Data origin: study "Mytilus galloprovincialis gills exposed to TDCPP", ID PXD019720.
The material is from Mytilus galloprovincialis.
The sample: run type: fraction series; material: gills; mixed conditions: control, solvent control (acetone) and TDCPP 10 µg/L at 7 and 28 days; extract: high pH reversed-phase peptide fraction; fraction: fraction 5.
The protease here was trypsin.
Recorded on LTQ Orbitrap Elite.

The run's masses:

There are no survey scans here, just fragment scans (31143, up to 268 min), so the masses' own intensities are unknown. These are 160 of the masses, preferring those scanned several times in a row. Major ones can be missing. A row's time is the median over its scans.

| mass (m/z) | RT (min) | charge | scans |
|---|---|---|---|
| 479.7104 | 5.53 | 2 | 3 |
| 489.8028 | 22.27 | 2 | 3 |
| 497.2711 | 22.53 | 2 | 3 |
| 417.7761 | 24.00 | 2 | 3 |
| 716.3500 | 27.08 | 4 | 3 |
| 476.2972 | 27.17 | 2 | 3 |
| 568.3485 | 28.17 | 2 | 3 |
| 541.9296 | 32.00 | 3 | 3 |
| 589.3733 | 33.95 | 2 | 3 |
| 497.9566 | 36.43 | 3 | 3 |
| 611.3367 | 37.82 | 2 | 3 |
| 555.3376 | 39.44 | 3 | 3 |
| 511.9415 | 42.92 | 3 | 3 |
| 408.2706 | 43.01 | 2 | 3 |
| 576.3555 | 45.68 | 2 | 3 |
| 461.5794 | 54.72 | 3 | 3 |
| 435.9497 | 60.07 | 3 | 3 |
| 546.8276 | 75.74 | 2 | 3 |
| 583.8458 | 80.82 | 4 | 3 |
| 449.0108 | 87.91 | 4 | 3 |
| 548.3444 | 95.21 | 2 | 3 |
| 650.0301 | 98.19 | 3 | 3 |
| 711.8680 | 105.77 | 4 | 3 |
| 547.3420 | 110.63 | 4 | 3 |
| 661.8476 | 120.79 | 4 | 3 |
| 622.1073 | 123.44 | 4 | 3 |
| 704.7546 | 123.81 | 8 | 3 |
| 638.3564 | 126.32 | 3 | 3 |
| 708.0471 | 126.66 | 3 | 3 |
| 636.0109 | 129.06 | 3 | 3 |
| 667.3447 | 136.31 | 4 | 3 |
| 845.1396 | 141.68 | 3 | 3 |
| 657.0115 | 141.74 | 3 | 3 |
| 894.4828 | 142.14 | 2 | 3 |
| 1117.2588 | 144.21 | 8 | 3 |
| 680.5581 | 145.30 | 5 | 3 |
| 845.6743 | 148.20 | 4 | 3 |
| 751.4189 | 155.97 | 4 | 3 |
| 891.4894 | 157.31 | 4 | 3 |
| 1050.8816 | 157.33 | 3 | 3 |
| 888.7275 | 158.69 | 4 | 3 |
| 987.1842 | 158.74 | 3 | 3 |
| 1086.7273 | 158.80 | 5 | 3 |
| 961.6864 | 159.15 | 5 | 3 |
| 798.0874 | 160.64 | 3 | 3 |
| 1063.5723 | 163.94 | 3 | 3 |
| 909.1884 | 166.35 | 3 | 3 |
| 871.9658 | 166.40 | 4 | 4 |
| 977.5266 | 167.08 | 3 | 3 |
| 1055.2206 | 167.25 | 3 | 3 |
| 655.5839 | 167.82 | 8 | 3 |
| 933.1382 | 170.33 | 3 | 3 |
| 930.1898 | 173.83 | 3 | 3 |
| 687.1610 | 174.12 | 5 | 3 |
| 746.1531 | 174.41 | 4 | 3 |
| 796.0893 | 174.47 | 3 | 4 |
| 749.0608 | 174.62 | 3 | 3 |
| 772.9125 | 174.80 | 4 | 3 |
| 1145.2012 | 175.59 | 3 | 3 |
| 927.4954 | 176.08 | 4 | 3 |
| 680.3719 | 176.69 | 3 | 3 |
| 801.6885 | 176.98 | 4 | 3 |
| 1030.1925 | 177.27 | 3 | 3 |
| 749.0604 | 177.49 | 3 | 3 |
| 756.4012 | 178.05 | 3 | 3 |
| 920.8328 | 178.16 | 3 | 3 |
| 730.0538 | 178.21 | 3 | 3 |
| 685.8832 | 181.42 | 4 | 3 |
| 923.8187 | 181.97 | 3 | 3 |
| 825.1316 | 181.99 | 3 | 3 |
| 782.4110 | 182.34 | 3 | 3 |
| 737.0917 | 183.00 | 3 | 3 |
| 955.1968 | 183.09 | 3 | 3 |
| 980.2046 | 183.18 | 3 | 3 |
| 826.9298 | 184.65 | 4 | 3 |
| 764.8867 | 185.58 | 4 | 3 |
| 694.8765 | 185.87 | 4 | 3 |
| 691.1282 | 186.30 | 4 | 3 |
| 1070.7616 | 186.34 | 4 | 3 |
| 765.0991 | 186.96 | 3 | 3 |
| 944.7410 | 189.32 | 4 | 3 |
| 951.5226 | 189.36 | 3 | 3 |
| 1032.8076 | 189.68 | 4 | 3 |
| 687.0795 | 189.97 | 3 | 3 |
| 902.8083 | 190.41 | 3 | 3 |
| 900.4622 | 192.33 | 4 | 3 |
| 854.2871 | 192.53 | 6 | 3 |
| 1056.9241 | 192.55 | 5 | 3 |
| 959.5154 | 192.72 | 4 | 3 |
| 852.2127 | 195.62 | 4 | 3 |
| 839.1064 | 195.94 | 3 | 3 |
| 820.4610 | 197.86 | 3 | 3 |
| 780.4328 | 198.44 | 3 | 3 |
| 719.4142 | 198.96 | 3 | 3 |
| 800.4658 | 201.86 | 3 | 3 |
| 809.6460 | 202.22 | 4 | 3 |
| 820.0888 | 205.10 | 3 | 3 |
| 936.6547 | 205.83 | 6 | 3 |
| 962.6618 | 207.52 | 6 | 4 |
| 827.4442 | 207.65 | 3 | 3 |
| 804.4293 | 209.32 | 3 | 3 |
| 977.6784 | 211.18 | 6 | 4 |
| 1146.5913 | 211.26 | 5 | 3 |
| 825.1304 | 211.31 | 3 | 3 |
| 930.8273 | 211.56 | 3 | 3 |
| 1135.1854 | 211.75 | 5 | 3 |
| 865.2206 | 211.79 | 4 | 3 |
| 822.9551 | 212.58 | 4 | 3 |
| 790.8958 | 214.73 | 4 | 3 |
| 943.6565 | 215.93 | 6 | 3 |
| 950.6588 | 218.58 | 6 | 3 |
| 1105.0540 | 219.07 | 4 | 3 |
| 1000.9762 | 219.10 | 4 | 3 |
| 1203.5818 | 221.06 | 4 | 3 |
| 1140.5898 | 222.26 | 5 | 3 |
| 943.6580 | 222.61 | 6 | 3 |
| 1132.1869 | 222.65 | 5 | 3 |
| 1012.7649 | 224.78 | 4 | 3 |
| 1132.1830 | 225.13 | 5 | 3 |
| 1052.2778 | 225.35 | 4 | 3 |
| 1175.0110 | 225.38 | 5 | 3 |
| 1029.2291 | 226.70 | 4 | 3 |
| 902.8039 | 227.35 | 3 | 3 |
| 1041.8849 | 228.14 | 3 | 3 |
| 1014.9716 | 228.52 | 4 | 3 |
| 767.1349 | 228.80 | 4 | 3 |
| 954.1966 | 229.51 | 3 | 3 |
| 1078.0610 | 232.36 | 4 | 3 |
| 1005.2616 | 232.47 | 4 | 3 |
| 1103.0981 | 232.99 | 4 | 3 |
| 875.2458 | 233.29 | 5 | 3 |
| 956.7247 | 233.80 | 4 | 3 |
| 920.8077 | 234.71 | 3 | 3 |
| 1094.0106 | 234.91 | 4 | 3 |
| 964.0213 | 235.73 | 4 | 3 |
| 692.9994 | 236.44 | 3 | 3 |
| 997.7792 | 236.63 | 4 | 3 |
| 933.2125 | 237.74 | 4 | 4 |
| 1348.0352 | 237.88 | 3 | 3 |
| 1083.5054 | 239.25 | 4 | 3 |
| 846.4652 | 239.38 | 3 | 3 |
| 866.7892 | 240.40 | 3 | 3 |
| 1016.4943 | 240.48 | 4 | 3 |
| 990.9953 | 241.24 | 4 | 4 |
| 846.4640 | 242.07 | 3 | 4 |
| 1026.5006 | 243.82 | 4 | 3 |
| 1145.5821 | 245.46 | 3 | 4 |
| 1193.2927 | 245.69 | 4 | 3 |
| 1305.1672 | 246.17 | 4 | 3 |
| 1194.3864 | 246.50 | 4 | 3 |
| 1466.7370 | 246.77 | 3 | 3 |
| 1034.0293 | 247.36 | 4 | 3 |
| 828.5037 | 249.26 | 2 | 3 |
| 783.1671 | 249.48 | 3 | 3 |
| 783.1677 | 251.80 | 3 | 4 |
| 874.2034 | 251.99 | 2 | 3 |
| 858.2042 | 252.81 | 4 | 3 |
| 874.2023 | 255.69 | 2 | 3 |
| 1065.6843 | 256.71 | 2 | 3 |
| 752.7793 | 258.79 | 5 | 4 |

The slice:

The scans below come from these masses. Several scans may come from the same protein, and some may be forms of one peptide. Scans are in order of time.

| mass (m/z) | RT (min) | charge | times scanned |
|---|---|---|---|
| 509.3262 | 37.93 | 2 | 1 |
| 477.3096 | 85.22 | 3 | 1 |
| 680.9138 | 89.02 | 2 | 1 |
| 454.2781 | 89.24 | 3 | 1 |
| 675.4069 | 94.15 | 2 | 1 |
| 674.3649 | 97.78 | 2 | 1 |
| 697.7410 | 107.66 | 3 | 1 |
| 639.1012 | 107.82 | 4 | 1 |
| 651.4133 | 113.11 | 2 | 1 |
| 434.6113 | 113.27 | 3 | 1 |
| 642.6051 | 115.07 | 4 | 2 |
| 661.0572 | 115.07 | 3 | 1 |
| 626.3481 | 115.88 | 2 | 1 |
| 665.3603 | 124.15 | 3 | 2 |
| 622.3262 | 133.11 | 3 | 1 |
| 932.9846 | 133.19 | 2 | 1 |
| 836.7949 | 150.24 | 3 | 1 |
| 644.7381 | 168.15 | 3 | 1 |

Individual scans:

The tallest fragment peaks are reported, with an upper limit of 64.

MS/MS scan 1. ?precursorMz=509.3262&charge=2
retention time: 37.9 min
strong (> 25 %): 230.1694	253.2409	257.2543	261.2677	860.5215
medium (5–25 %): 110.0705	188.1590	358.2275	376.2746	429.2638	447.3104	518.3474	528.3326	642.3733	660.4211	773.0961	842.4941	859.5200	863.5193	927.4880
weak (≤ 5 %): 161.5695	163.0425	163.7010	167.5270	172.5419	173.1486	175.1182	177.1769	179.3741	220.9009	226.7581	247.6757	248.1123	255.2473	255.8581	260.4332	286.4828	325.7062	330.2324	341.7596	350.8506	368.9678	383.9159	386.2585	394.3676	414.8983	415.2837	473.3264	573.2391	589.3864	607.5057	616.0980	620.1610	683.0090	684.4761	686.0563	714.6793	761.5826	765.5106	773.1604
Peak labels: no assignments
Candidate peptides: unidentified

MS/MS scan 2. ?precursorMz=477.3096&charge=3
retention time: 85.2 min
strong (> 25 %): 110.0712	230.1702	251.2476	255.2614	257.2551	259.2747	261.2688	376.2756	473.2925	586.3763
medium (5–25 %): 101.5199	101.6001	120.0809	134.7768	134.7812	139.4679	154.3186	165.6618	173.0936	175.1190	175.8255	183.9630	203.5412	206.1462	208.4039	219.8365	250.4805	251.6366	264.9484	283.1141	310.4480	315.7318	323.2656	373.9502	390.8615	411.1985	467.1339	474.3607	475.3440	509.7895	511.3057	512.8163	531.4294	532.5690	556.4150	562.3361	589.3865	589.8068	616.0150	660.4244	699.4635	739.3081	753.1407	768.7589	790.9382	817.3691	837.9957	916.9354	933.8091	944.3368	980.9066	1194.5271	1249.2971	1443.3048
Peak labels: y1 (376.2756), y2 (475.3440), y3 (589.3865), y4 (660.4244), b2 (473.2925), b3 (586.3763), b4 (699.4635), intact tag (230.1702)
Candidate peptides:
1. K[+229.1629]DLLAANVK[+229.1629]	probable, 95%

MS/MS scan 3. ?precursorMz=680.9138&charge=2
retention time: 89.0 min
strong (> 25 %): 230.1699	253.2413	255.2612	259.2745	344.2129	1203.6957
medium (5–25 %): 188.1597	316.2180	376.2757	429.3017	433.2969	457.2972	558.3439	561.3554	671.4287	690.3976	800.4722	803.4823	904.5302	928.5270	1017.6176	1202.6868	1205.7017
Peak labels: y1 (376.2757), y2 (433.2969), y3 (561.3554), y4 (690.3976), y5 (803.4823), y6 (904.5302), y7 (1017.6176), b1 (344.2129), b2 (457.2972), b3 (558.3439), b4 (671.4287), b5 (800.4722), b6 (928.5270), a1 (316.2180), a2 (429.3017), intact tag (230.1699)
Candidate peptides:
1. [+229.1629]-NITLEQGK[+229.1629]	secure, 99%

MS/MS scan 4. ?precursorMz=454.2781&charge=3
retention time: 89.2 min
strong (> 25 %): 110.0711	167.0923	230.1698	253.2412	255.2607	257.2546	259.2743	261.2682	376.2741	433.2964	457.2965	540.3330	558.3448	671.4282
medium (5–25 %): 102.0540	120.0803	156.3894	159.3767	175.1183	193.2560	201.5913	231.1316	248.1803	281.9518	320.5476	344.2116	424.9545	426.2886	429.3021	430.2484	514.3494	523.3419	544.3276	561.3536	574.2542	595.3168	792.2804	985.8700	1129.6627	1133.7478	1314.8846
Same neutral mass as scan 3, in a different charge state and at about the same time. The peaks in common include scan 3's b1, b2, b3, b4, y1, y2 and y3.
Peak labels: y1 (376.2741), y2 (433.2964), y3 (561.3536), b1 (344.2116), b2 (457.2965), b3 (558.3448), b4 (671.4282), y3-NH3 (544.3276), b3-H2O (540.3330), a2 (429.3021), imm. E (102.0540), intact tag (230.1698)
Candidate peptides:
1. [+229.1629]-NITLEQGK[+229.1629]	secure, 99%

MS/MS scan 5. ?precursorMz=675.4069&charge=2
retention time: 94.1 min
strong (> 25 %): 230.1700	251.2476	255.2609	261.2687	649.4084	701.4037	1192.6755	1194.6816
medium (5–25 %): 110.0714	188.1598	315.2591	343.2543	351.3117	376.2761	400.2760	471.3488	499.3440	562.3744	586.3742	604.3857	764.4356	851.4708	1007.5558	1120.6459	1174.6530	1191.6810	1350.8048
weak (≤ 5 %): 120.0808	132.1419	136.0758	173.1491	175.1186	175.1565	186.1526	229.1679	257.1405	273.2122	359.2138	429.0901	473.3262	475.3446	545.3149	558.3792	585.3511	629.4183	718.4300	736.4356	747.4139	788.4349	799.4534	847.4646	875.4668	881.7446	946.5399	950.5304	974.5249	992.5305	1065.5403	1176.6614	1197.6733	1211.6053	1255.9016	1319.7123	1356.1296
Peak labels: y1 (376.2761), y2 (475.3446), y3 (562.3744), y4 (649.4084), y5 (764.4356), y6 (851.4708), y7 (950.5304), y8 (1007.5558), b1 (343.2543), b2 (400.2760), b3 (499.3440), b4 (586.3742), b5 (701.4037), b6 (788.4349), b7 (875.4668), y5-NH3 (747.4139), a1 (315.2591), a3 (471.3488), a4 (558.3792), intact tag (230.1700)
Candidate peptides:
1. [+229.1629]-LGVSN[+0.9840]SSVK[+229.1629]	secure, 99%

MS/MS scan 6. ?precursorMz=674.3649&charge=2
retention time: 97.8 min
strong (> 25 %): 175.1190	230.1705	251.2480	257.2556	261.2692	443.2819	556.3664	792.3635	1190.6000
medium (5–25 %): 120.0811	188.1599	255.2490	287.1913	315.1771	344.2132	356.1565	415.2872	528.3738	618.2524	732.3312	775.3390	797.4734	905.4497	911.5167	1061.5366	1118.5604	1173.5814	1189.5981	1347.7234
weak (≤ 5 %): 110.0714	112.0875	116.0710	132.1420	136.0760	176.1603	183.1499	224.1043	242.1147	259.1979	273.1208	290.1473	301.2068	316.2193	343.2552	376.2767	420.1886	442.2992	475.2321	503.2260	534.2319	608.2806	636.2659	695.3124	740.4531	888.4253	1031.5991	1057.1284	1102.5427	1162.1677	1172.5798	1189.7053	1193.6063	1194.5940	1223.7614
Peak labels: y1 (175.1190), y2 (290.1473), y5 (608.2806), y6 (695.3124), y7 (792.3635), y8 (905.4497), y10 (1061.5366), b1 (287.1913), b2 (344.2132), b3 (443.2819), b4 (556.3664), b6 (740.4531), b7 (797.4734), b8 (911.5167), y2-NH3 (273.1208), y3-NH3 (420.1886), y4-NH3 (534.2319), y7-NH3 (775.3390), y8-NH3 (888.4253), a1 (259.1979), a2 (316.2193), a3 (415.2872), a4 (528.3738), precursor (1347.7234), internal-PSG-H2O (224.1043), internal-PSG (242.1147), internal-PSGN (356.1565), internal-PSGNF (503.2260), internal-PSGNFD (618.2524), imm. R-NH3 (112.0875), imm. F (120.0811), intact tag (230.1705)
Candidate peptides:
1. [+229.1629]-GGVLPSGNFDR	secure, 99%

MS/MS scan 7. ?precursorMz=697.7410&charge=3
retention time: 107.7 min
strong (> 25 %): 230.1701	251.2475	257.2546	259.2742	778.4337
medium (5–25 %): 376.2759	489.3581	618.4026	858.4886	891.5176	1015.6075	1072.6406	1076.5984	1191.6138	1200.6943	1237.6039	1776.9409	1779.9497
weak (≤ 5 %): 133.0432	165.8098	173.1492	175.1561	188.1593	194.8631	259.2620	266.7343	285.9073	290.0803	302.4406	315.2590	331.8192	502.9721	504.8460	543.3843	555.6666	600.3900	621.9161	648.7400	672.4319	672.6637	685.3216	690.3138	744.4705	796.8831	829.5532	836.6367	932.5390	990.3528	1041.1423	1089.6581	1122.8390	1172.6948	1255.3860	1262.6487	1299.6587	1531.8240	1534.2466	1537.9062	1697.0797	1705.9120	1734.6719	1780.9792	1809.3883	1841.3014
Peak labels: no assignments
Candidate peptides: unassigned

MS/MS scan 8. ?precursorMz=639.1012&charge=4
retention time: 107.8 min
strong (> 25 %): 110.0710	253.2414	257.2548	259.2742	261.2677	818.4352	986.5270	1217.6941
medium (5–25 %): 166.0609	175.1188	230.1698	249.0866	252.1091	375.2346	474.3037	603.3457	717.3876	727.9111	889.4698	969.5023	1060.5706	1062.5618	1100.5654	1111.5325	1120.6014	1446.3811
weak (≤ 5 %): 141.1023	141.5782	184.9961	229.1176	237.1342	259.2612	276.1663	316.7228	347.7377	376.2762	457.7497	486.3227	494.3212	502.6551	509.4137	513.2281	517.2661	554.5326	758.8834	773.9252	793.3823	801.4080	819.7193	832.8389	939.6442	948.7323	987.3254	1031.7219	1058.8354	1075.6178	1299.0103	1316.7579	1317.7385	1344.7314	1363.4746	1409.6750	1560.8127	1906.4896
Peak labels: y1 (175.1188), y2 (276.1663), y3 (375.2346), y4 (474.3037), y5 (603.3457), y6 (717.3876), y7 (818.4352), y8 (889.4698), y9 (986.5270), y10 (1100.5654), b6 (1217.6941), b7 (1316.7579), y7-NH3 (801.4080), y9-NH3 (969.5023), internal-ID (229.1176), internal-VH (237.1342), internal-HN (252.1091), internal-PATNE (513.2281), imm. H (110.0710), intact tag (230.1698)
Candidate peptides:
1. [+229.1629]-TDK[+229.1629]WIDVHNPATNEVVTR	secure, 99%

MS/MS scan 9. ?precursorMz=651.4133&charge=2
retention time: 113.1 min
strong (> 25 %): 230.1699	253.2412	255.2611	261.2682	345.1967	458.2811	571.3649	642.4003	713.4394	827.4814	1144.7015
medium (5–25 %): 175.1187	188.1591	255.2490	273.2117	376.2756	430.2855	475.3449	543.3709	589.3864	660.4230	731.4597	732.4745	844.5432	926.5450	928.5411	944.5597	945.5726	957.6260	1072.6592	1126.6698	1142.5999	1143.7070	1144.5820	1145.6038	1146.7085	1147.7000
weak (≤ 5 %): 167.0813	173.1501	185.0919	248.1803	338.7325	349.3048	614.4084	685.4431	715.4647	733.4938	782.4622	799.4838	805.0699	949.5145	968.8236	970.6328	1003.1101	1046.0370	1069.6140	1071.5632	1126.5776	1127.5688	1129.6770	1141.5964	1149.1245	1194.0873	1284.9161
Against scan 2, the neutral mass is about 128.09 Da lighter. The peaks in common include scan 2's y1, y2, y3 and y4. Moved by the same mass: that scan's b2 to 345.1967 (b1 here), b3 to 458.2811 (b2 here), b4 to 571.3649 (b3 here).
Peak labels: y1 (376.2756), y2 (475.3449), y3 (589.3864), y4 (660.4230), y5 (731.4597), y6 (844.5432), y7 (957.6260), b1 (345.1967), b2 (458.2811), b3 (571.3649), b4 (642.4003), b5 (713.4394), b6 (827.4814), b7 (926.5450), a2 (430.2855), a3 (543.3709), a4 (614.4084), a5 (685.4431), a6 (799.4838), intact tag (230.1699)
Candidate peptides:
1. [+229.1629]-DLLAANVK[+229.1629]	secure, 99%

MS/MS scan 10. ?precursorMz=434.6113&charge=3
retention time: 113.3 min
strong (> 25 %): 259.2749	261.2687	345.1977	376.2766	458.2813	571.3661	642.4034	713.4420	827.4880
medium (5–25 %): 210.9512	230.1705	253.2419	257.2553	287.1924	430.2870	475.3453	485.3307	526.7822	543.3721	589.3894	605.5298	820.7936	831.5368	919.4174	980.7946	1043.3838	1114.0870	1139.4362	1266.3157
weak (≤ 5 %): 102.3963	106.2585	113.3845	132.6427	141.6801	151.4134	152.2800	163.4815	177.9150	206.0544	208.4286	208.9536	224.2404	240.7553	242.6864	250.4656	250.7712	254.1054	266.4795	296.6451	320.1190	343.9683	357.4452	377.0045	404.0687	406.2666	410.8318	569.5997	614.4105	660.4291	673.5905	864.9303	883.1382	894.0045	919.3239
The same neutral mass as scan 9, at another charge and at about the same time. Shared peaks include that scan's b3, b4, b5, b6, y1, y2, y3 and y4.
Peak labels: y1 (376.2766), y2 (475.3453), y3 (589.3894), y4 (660.4291), b1 (345.1977), b2 (458.2813), b3 (571.3661), b4 (642.4034), b5 (713.4420), b6 (827.4880), a2 (430.2870), a3 (543.3721), a4 (614.4105), intact tag (230.1705)
Candidate peptides:
1. [+229.1629]-DLLAANVK[+229.1629]	secure, 99%

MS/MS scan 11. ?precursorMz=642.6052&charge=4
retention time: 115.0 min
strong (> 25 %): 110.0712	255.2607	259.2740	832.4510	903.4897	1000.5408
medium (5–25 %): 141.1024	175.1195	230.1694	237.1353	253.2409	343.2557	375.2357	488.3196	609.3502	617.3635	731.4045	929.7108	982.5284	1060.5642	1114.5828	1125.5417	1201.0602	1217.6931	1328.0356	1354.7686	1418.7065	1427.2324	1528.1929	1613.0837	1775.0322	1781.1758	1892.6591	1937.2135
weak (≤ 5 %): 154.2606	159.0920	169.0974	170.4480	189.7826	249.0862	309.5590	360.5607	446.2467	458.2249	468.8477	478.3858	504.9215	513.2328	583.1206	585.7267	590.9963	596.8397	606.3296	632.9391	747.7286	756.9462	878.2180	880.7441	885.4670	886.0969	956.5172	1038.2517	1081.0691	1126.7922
Peak labels: y1 (175.1195), y3 (375.2357), y5 (617.3635), y6 (731.4045), y7 (832.4510), y8 (903.4897), y9 (1000.5408), y10 (1114.5828), b2 (446.2467), b6 (1217.6931), b6++ (609.3502), y9-H2O (982.5284), internal-PA-CO (141.1024), internal-PA (169.0974), internal-VH (237.1353), internal-TNE[+14.0157]V (458.2249), imm. H (110.0712), imm. W (159.0920), intact tag (230.1694)
Candidate peptides:
1. [+229.1629]-TDK[+229.1629]WIDVHNPATNE[+14.0157]VVTR	outside chance, 35%
2. another sequence or form	favoured, 65%

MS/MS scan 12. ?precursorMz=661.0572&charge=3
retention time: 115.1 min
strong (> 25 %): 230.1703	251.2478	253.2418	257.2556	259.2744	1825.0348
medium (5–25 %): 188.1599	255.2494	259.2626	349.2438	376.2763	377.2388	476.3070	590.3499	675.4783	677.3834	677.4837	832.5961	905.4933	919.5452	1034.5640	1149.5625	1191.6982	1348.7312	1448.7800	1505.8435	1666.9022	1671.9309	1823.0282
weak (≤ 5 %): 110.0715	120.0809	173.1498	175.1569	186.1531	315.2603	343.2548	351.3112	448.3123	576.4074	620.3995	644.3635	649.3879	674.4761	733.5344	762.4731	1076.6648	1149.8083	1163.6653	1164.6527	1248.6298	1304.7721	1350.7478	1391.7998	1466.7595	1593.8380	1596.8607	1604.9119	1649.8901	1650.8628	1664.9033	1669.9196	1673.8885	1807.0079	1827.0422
Peak labels: y1 (376.2763), y2 (733.5344), y3 (832.5961), y5 (1076.6648), y6 (1191.6982), y7 (1304.7721), y9 (1505.8435), y10 (1604.9119), b1 (377.2388), b2 (476.3070), b3 (590.3499), b4 (677.3834), b6 (905.4933), b8 (1149.5625), b9 (1248.6298), a1 (349.2438), a2 (448.3123), a4 (649.3879), imm. F (120.0809), intact tag (230.1703)
Candidate peptides:
1. [+229.1629]-FVNSIDEDVK[+229.1629]K[+229.1629]	secure, 99%

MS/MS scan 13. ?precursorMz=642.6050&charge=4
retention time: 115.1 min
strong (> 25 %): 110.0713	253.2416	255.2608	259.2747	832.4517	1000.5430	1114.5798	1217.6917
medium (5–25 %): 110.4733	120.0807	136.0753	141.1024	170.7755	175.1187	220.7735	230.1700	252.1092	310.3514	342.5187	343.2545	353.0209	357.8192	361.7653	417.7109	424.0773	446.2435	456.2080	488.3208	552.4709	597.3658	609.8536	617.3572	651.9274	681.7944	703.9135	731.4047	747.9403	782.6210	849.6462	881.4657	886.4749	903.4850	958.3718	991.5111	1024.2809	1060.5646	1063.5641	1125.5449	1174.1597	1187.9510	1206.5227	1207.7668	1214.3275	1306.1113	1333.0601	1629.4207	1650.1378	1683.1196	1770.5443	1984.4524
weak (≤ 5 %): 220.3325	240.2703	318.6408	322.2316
Peak labels: y1 (175.1187), y5 (617.3572), y6 (731.4047), y7 (832.4517), y8 (903.4850), y9 (1000.5430), y10 (1114.5798), b2 (446.2435), b6 (1217.6917), internal-HN (252.1092), imm. H (110.0713), intact tag (230.1700)
Candidate peptides:
1. [+229.1629]-TDK[+229.1629]WIDVHNPATNE[+14.0157]VVTR	uncertain, 50%
2. another sequence or form	uncertain, 50%

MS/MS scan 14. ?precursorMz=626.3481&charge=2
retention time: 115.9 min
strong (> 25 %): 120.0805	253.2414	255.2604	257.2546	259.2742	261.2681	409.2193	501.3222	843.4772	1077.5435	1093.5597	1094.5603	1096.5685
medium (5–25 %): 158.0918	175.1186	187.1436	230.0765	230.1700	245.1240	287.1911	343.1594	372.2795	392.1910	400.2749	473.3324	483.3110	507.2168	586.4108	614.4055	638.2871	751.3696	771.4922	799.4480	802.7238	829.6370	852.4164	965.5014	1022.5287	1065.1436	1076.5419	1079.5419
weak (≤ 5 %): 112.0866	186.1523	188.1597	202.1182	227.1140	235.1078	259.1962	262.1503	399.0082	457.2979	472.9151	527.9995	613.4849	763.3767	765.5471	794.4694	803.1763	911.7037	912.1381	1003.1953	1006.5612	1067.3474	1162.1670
Peak labels: y1 (175.1186), y2 (262.1503), y3 (409.2193), y5 (638.2871), y6 (751.3696), y7 (852.4164), y8 (965.5014), b1 (287.1911), b2 (400.2749), b3 (501.3222), b4 (614.4055), b6 (843.4772), y1-NH3 (158.0918), y2-NH3 (245.1240), y3-NH3 (392.1910), y4-NH3 (507.2168), b3-H2O (483.3110), a1 (259.1962), a2 (372.2795), a3 (473.3324), a4 (586.4108), internal-IND (343.1594), imm. R-NH3 (112.0866), imm. F (120.0805), intact tag (230.1700)
Candidate peptides:
1. [+229.1629]-GLTINDFSR	secure, 99%

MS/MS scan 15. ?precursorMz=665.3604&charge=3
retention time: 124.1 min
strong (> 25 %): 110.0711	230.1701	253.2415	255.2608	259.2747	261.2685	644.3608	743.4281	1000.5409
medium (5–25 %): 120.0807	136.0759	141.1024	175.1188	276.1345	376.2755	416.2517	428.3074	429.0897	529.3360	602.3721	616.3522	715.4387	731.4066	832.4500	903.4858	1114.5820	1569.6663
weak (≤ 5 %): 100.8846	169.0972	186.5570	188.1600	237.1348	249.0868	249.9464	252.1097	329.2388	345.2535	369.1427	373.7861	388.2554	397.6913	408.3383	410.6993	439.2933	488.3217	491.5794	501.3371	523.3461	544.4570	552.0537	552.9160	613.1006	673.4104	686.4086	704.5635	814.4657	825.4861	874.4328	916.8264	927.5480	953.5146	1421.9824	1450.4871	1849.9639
Peak labels: y1 (175.1188), y6 (731.4066), y7 (832.4500), y8 (903.4858), y9 (1000.5409), y10 (1114.5820), b1 (416.2517), b2 (529.3360), b3 (644.3608), b4 (743.4281), a1 (388.2554), a2 (501.3371), internal-PA-CO (141.1024), internal-PA (169.0972), internal-VH (237.1348), internal-HN (252.1097), imm. H (110.0711), intact tag (230.1701)
Candidate peptides:
1. [+229.1629]-WIDVHNPATNE[+14.0157]VVTR	favoured, 75%
2. another sequence or form	outside chance, 25%

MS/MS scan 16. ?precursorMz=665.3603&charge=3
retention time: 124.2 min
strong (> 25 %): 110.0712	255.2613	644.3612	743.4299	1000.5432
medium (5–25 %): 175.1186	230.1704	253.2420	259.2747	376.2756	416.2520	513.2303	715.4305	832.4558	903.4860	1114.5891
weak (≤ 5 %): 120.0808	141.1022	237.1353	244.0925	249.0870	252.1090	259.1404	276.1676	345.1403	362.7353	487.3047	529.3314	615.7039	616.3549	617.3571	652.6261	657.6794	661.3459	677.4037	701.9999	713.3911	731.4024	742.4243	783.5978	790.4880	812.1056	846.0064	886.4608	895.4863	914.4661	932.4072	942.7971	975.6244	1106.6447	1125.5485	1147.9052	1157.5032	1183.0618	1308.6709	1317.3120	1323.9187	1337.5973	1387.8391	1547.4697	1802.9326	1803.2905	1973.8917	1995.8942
Peak labels: y1 (175.1186), y2 (276.1676), y5 (617.3571), y6 (731.4024), y7 (832.4558), y8 (903.4860), y9 (1000.5432), y10 (1114.5891), b1 (416.2520), b2 (529.3314), b3 (644.3612), b4 (743.4299), y2-NH3 (259.1404), y6-H2O (713.3911), y8-NH3 (886.4608), b14-NH3 (1802.9326), a3 (616.3549), a4 (715.4305), internal-VH (237.1353), internal-HN (252.1090), imm. H (110.0712), intact tag (230.1704)
Candidate peptides:
1. [+229.1629]-WIDVHNPATNE[+14.0157]VVTR	probable, 85%
2. another sequence or form	outside chance, 15%

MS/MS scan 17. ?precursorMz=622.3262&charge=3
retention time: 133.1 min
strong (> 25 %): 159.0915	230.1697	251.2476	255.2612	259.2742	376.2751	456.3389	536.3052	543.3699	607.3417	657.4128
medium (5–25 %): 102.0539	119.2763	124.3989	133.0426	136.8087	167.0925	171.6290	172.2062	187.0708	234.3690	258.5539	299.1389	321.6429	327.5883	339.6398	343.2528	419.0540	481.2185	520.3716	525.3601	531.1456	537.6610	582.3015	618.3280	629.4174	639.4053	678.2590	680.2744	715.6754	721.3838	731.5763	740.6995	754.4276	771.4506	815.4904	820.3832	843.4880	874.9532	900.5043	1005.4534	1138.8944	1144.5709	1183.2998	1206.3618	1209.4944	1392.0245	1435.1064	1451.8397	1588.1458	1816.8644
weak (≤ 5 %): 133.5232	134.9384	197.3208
Peak labels: y1 (376.2751), y2 (536.3052), y3 (607.3417), y4 (721.3838), b1 (343.2528), b2 (456.3389), b3 (543.3699), b4 (657.4128), b5 (843.4880), b6 (900.5043), b8 (1144.5709), y7-NH3 (1005.4534), b3-H2O (525.3601), b4-H2O (639.4053), a4 (629.4174), a5 (815.4904), internal-GE (187.0708), imm. E (102.0539), imm. C(cam) (133.0426), imm. W (159.0915), intact tag (230.1697)
Candidate peptides:
1. [+229.1629]-ILSNWGEDNAC[+57.0215]K[+229.1629]	secure, 99%

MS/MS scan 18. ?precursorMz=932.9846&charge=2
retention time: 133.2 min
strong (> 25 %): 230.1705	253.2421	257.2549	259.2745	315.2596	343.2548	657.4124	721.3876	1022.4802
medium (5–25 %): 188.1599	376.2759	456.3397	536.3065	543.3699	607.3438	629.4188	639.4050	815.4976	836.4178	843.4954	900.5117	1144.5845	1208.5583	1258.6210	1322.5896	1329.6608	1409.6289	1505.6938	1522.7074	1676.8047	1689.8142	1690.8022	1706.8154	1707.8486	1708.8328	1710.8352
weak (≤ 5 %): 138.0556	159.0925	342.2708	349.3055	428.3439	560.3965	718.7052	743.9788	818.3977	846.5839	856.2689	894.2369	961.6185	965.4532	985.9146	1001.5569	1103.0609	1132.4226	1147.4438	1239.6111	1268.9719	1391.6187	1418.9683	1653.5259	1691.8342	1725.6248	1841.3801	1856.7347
The same neutral mass as scan 17, at another charge and at about the same time. Shared peaks include that scan's b4, b5, b6, b8, y1, y2, y3 and y4.
Peak labels: y1 (376.2759), y2 (536.3065), y3 (607.3438), y4 (721.3876), y5 (836.4178), y6 (965.4532), y7 (1022.4802), y8 (1208.5583), y9 (1322.5896), y10 (1409.6289), y11 (1522.7074), b1 (343.2548), b2 (456.3397), b3 (543.3699), b4 (657.4124), b5 (843.4954), b6 (900.5117), b8 (1144.5845), b9 (1258.6210), b10 (1329.6608), y5-H2O (818.3977), y10-H2O (1391.6187), y11-NH3 (1505.6938), b4-H2O (639.4050), a1 (315.2596), a2 (428.3439), a4 (629.4188), a5 (815.4976), imm. W (159.0925), intact tag (230.1705)
Candidate peptides:
1. [+229.1629]-ILSNWGEDNAC[+57.0215]K[+229.1629]	secure, 99%

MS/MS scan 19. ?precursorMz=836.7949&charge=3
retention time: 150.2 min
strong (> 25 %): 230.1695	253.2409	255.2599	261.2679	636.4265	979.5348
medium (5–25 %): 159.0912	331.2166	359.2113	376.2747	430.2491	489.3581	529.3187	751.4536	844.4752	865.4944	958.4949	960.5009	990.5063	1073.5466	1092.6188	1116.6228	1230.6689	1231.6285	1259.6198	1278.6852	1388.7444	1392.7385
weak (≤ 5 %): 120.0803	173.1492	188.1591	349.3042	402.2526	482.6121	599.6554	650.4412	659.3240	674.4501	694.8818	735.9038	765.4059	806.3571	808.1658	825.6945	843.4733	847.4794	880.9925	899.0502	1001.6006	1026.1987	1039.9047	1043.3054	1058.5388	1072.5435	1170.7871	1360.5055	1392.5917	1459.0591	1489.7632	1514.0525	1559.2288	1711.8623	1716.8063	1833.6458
Peak labels: y1 (376.2747), y2 (489.3581), y3 (636.4265), y4 (751.4536), y5 (865.4944), y6 (979.5348), y7 (1092.6188), y9 (1392.7385), b1 (359.2113), b2 (430.2491), b3 (529.3187), b5 (1001.6006), b6 (1116.6228), b7 (1230.6689), y5-H2O (847.4794), y10-H2O (1489.7632), b14-NH3++ (1058.5388), a1 (331.2166), a2 (402.2526), imm. F (120.0803), imm. W (159.0912), intact tag (230.1695)
Candidate peptides:
1. [+229.1629]-EAVK[+229.1629]DDNWLNNDFIK[+229.1629]	secure, 99%

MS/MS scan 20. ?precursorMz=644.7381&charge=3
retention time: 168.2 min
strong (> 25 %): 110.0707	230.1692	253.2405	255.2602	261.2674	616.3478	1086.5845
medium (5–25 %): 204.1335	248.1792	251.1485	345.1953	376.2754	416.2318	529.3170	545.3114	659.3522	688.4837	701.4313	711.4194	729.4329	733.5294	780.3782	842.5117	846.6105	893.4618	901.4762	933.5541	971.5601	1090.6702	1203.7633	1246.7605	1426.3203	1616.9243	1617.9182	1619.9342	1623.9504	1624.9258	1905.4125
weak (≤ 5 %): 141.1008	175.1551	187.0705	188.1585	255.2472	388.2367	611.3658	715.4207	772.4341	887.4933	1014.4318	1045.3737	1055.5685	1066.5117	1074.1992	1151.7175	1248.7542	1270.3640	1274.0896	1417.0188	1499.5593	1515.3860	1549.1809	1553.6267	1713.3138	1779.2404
Peak labels: y1 (376.2754), y2 (733.5294), y3 (846.6105), y5 (1090.6702), y6 (1203.7633), b1 (345.1953), b2 (416.2318), b3 (529.3170), b4 (616.3478), b5 (729.4329), b6 (842.5117), b7 (971.5601), b8 (1086.5845), b5-H2O (711.4194), a2 (388.2367), a5 (701.4313), intact tag (230.1692)
Candidate peptides:
1. [+229.1629]-DALSIIEDIK[+229.1629]K[+229.1629]	secure, 99%

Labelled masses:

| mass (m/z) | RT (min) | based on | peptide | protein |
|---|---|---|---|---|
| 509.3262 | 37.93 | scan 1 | unknown | - |
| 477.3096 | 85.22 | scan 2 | K[+229.1629]DLLAANVK[+229.1629] | Malate dehydrogenase (Q3S892) |
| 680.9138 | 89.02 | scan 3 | [+229.1629]-NITLEQGK[+229.1629] | Aldehyde dehydrogenase domain-containing protein (A0A8B6EUV2) |
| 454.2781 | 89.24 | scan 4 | [+229.1629]-NITLEQGK[+229.1629] | Aldehyde dehydrogenase domain-containing protein (A0A8B6EUV2) |
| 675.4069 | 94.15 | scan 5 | [+229.1629]-LGVSN[+0.9840]SSVK[+229.1629] | Malate dehydrogenase (Q3S892) |
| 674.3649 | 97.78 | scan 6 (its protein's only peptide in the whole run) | [+229.1629]-GGVLPSGNFDR | apelB (rests on one peptide) |
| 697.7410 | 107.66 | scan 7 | unknown | - |
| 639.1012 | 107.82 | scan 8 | [+229.1629]-TDK[+229.1629]WIDVHNPATNEVVTR | Aldehyde dehydrogenase domain-containing protein (A0A8B6EUV2) |
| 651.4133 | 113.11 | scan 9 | [+229.1629]-DLLAANVK[+229.1629] | Malate dehydrogenase (Q3S892) |
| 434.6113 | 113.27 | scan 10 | [+229.1629]-DLLAANVK[+229.1629] | Malate dehydrogenase (Q3S892) |
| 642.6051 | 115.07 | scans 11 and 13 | [+229.1629]-TDK[+229.1629]WIDVHNPATNE[+14.0157]VVTR (only a guess) | Aldehyde dehydrogenase domain-containing protein (A0A8B6EUV2), if the peptide is right |
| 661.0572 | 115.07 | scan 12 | [+229.1629]-FVNSIDEDVK[+229.1629]K[+229.1629] | Mesencephalic astrocyte-derived neurotrophic factor homolog (A0A8B6DAP3) |
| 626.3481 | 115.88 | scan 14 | [+229.1629]-GLTINDFSR | Malate dehydrogenase (Q3S892) |
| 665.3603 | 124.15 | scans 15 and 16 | [+229.1629]-WIDVHNPATNE[+14.0157]VVTR | Aldehyde dehydrogenase domain-containing protein (A0A8B6EUV2) |
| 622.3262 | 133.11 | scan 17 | [+229.1629]-ILSNWGEDNAC[+57.0215]K[+229.1629] | Mesencephalic astrocyte-derived neurotrophic factor homolog (A0A8B6DAP3) |
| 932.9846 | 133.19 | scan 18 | [+229.1629]-ILSNWGEDNAC[+57.0215]K[+229.1629] | Mesencephalic astrocyte-derived neurotrophic factor homolog (A0A8B6DAP3) |
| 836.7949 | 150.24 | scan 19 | [+229.1629]-EAVK[+229.1629]DDNWLNNDFIK[+229.1629] | Malate dehydrogenase (Q3S892) |
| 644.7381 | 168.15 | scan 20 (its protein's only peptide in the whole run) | [+229.1629]-DALSIIEDIK[+229.1629]K[+229.1629] | Transcription elongation factor SPT6 (A0A8B6C585) (rests on one peptide) |

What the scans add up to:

- Scans 2, 5, 9, 10, 14 and 19: 5 peptides of Malate dehydrogenase (MGAL_10B049307, Q3S892). These scans cover residues 99-107, 171-179, 211-225 and 302-310 of its 333 residues.
- Scans 3, 4, 8 and 16: 3 peptides of Aldehyde dehydrogenase domain-containing protein (MGAL_10B070901, A0A8B6EUV2). These scans cover residues 45-62 and 114-121 of its 136 residues. Scans 11, 13 and 15 may belong here too.
- Scans 12, 17 and 18: 2 peptides of Mesencephalic astrocyte-derived neurotrophic factor homolog (MGAL_10B080209, A0A8B6DAP3). These scans cover residues 39-49 and 141-152 of its 183 residues.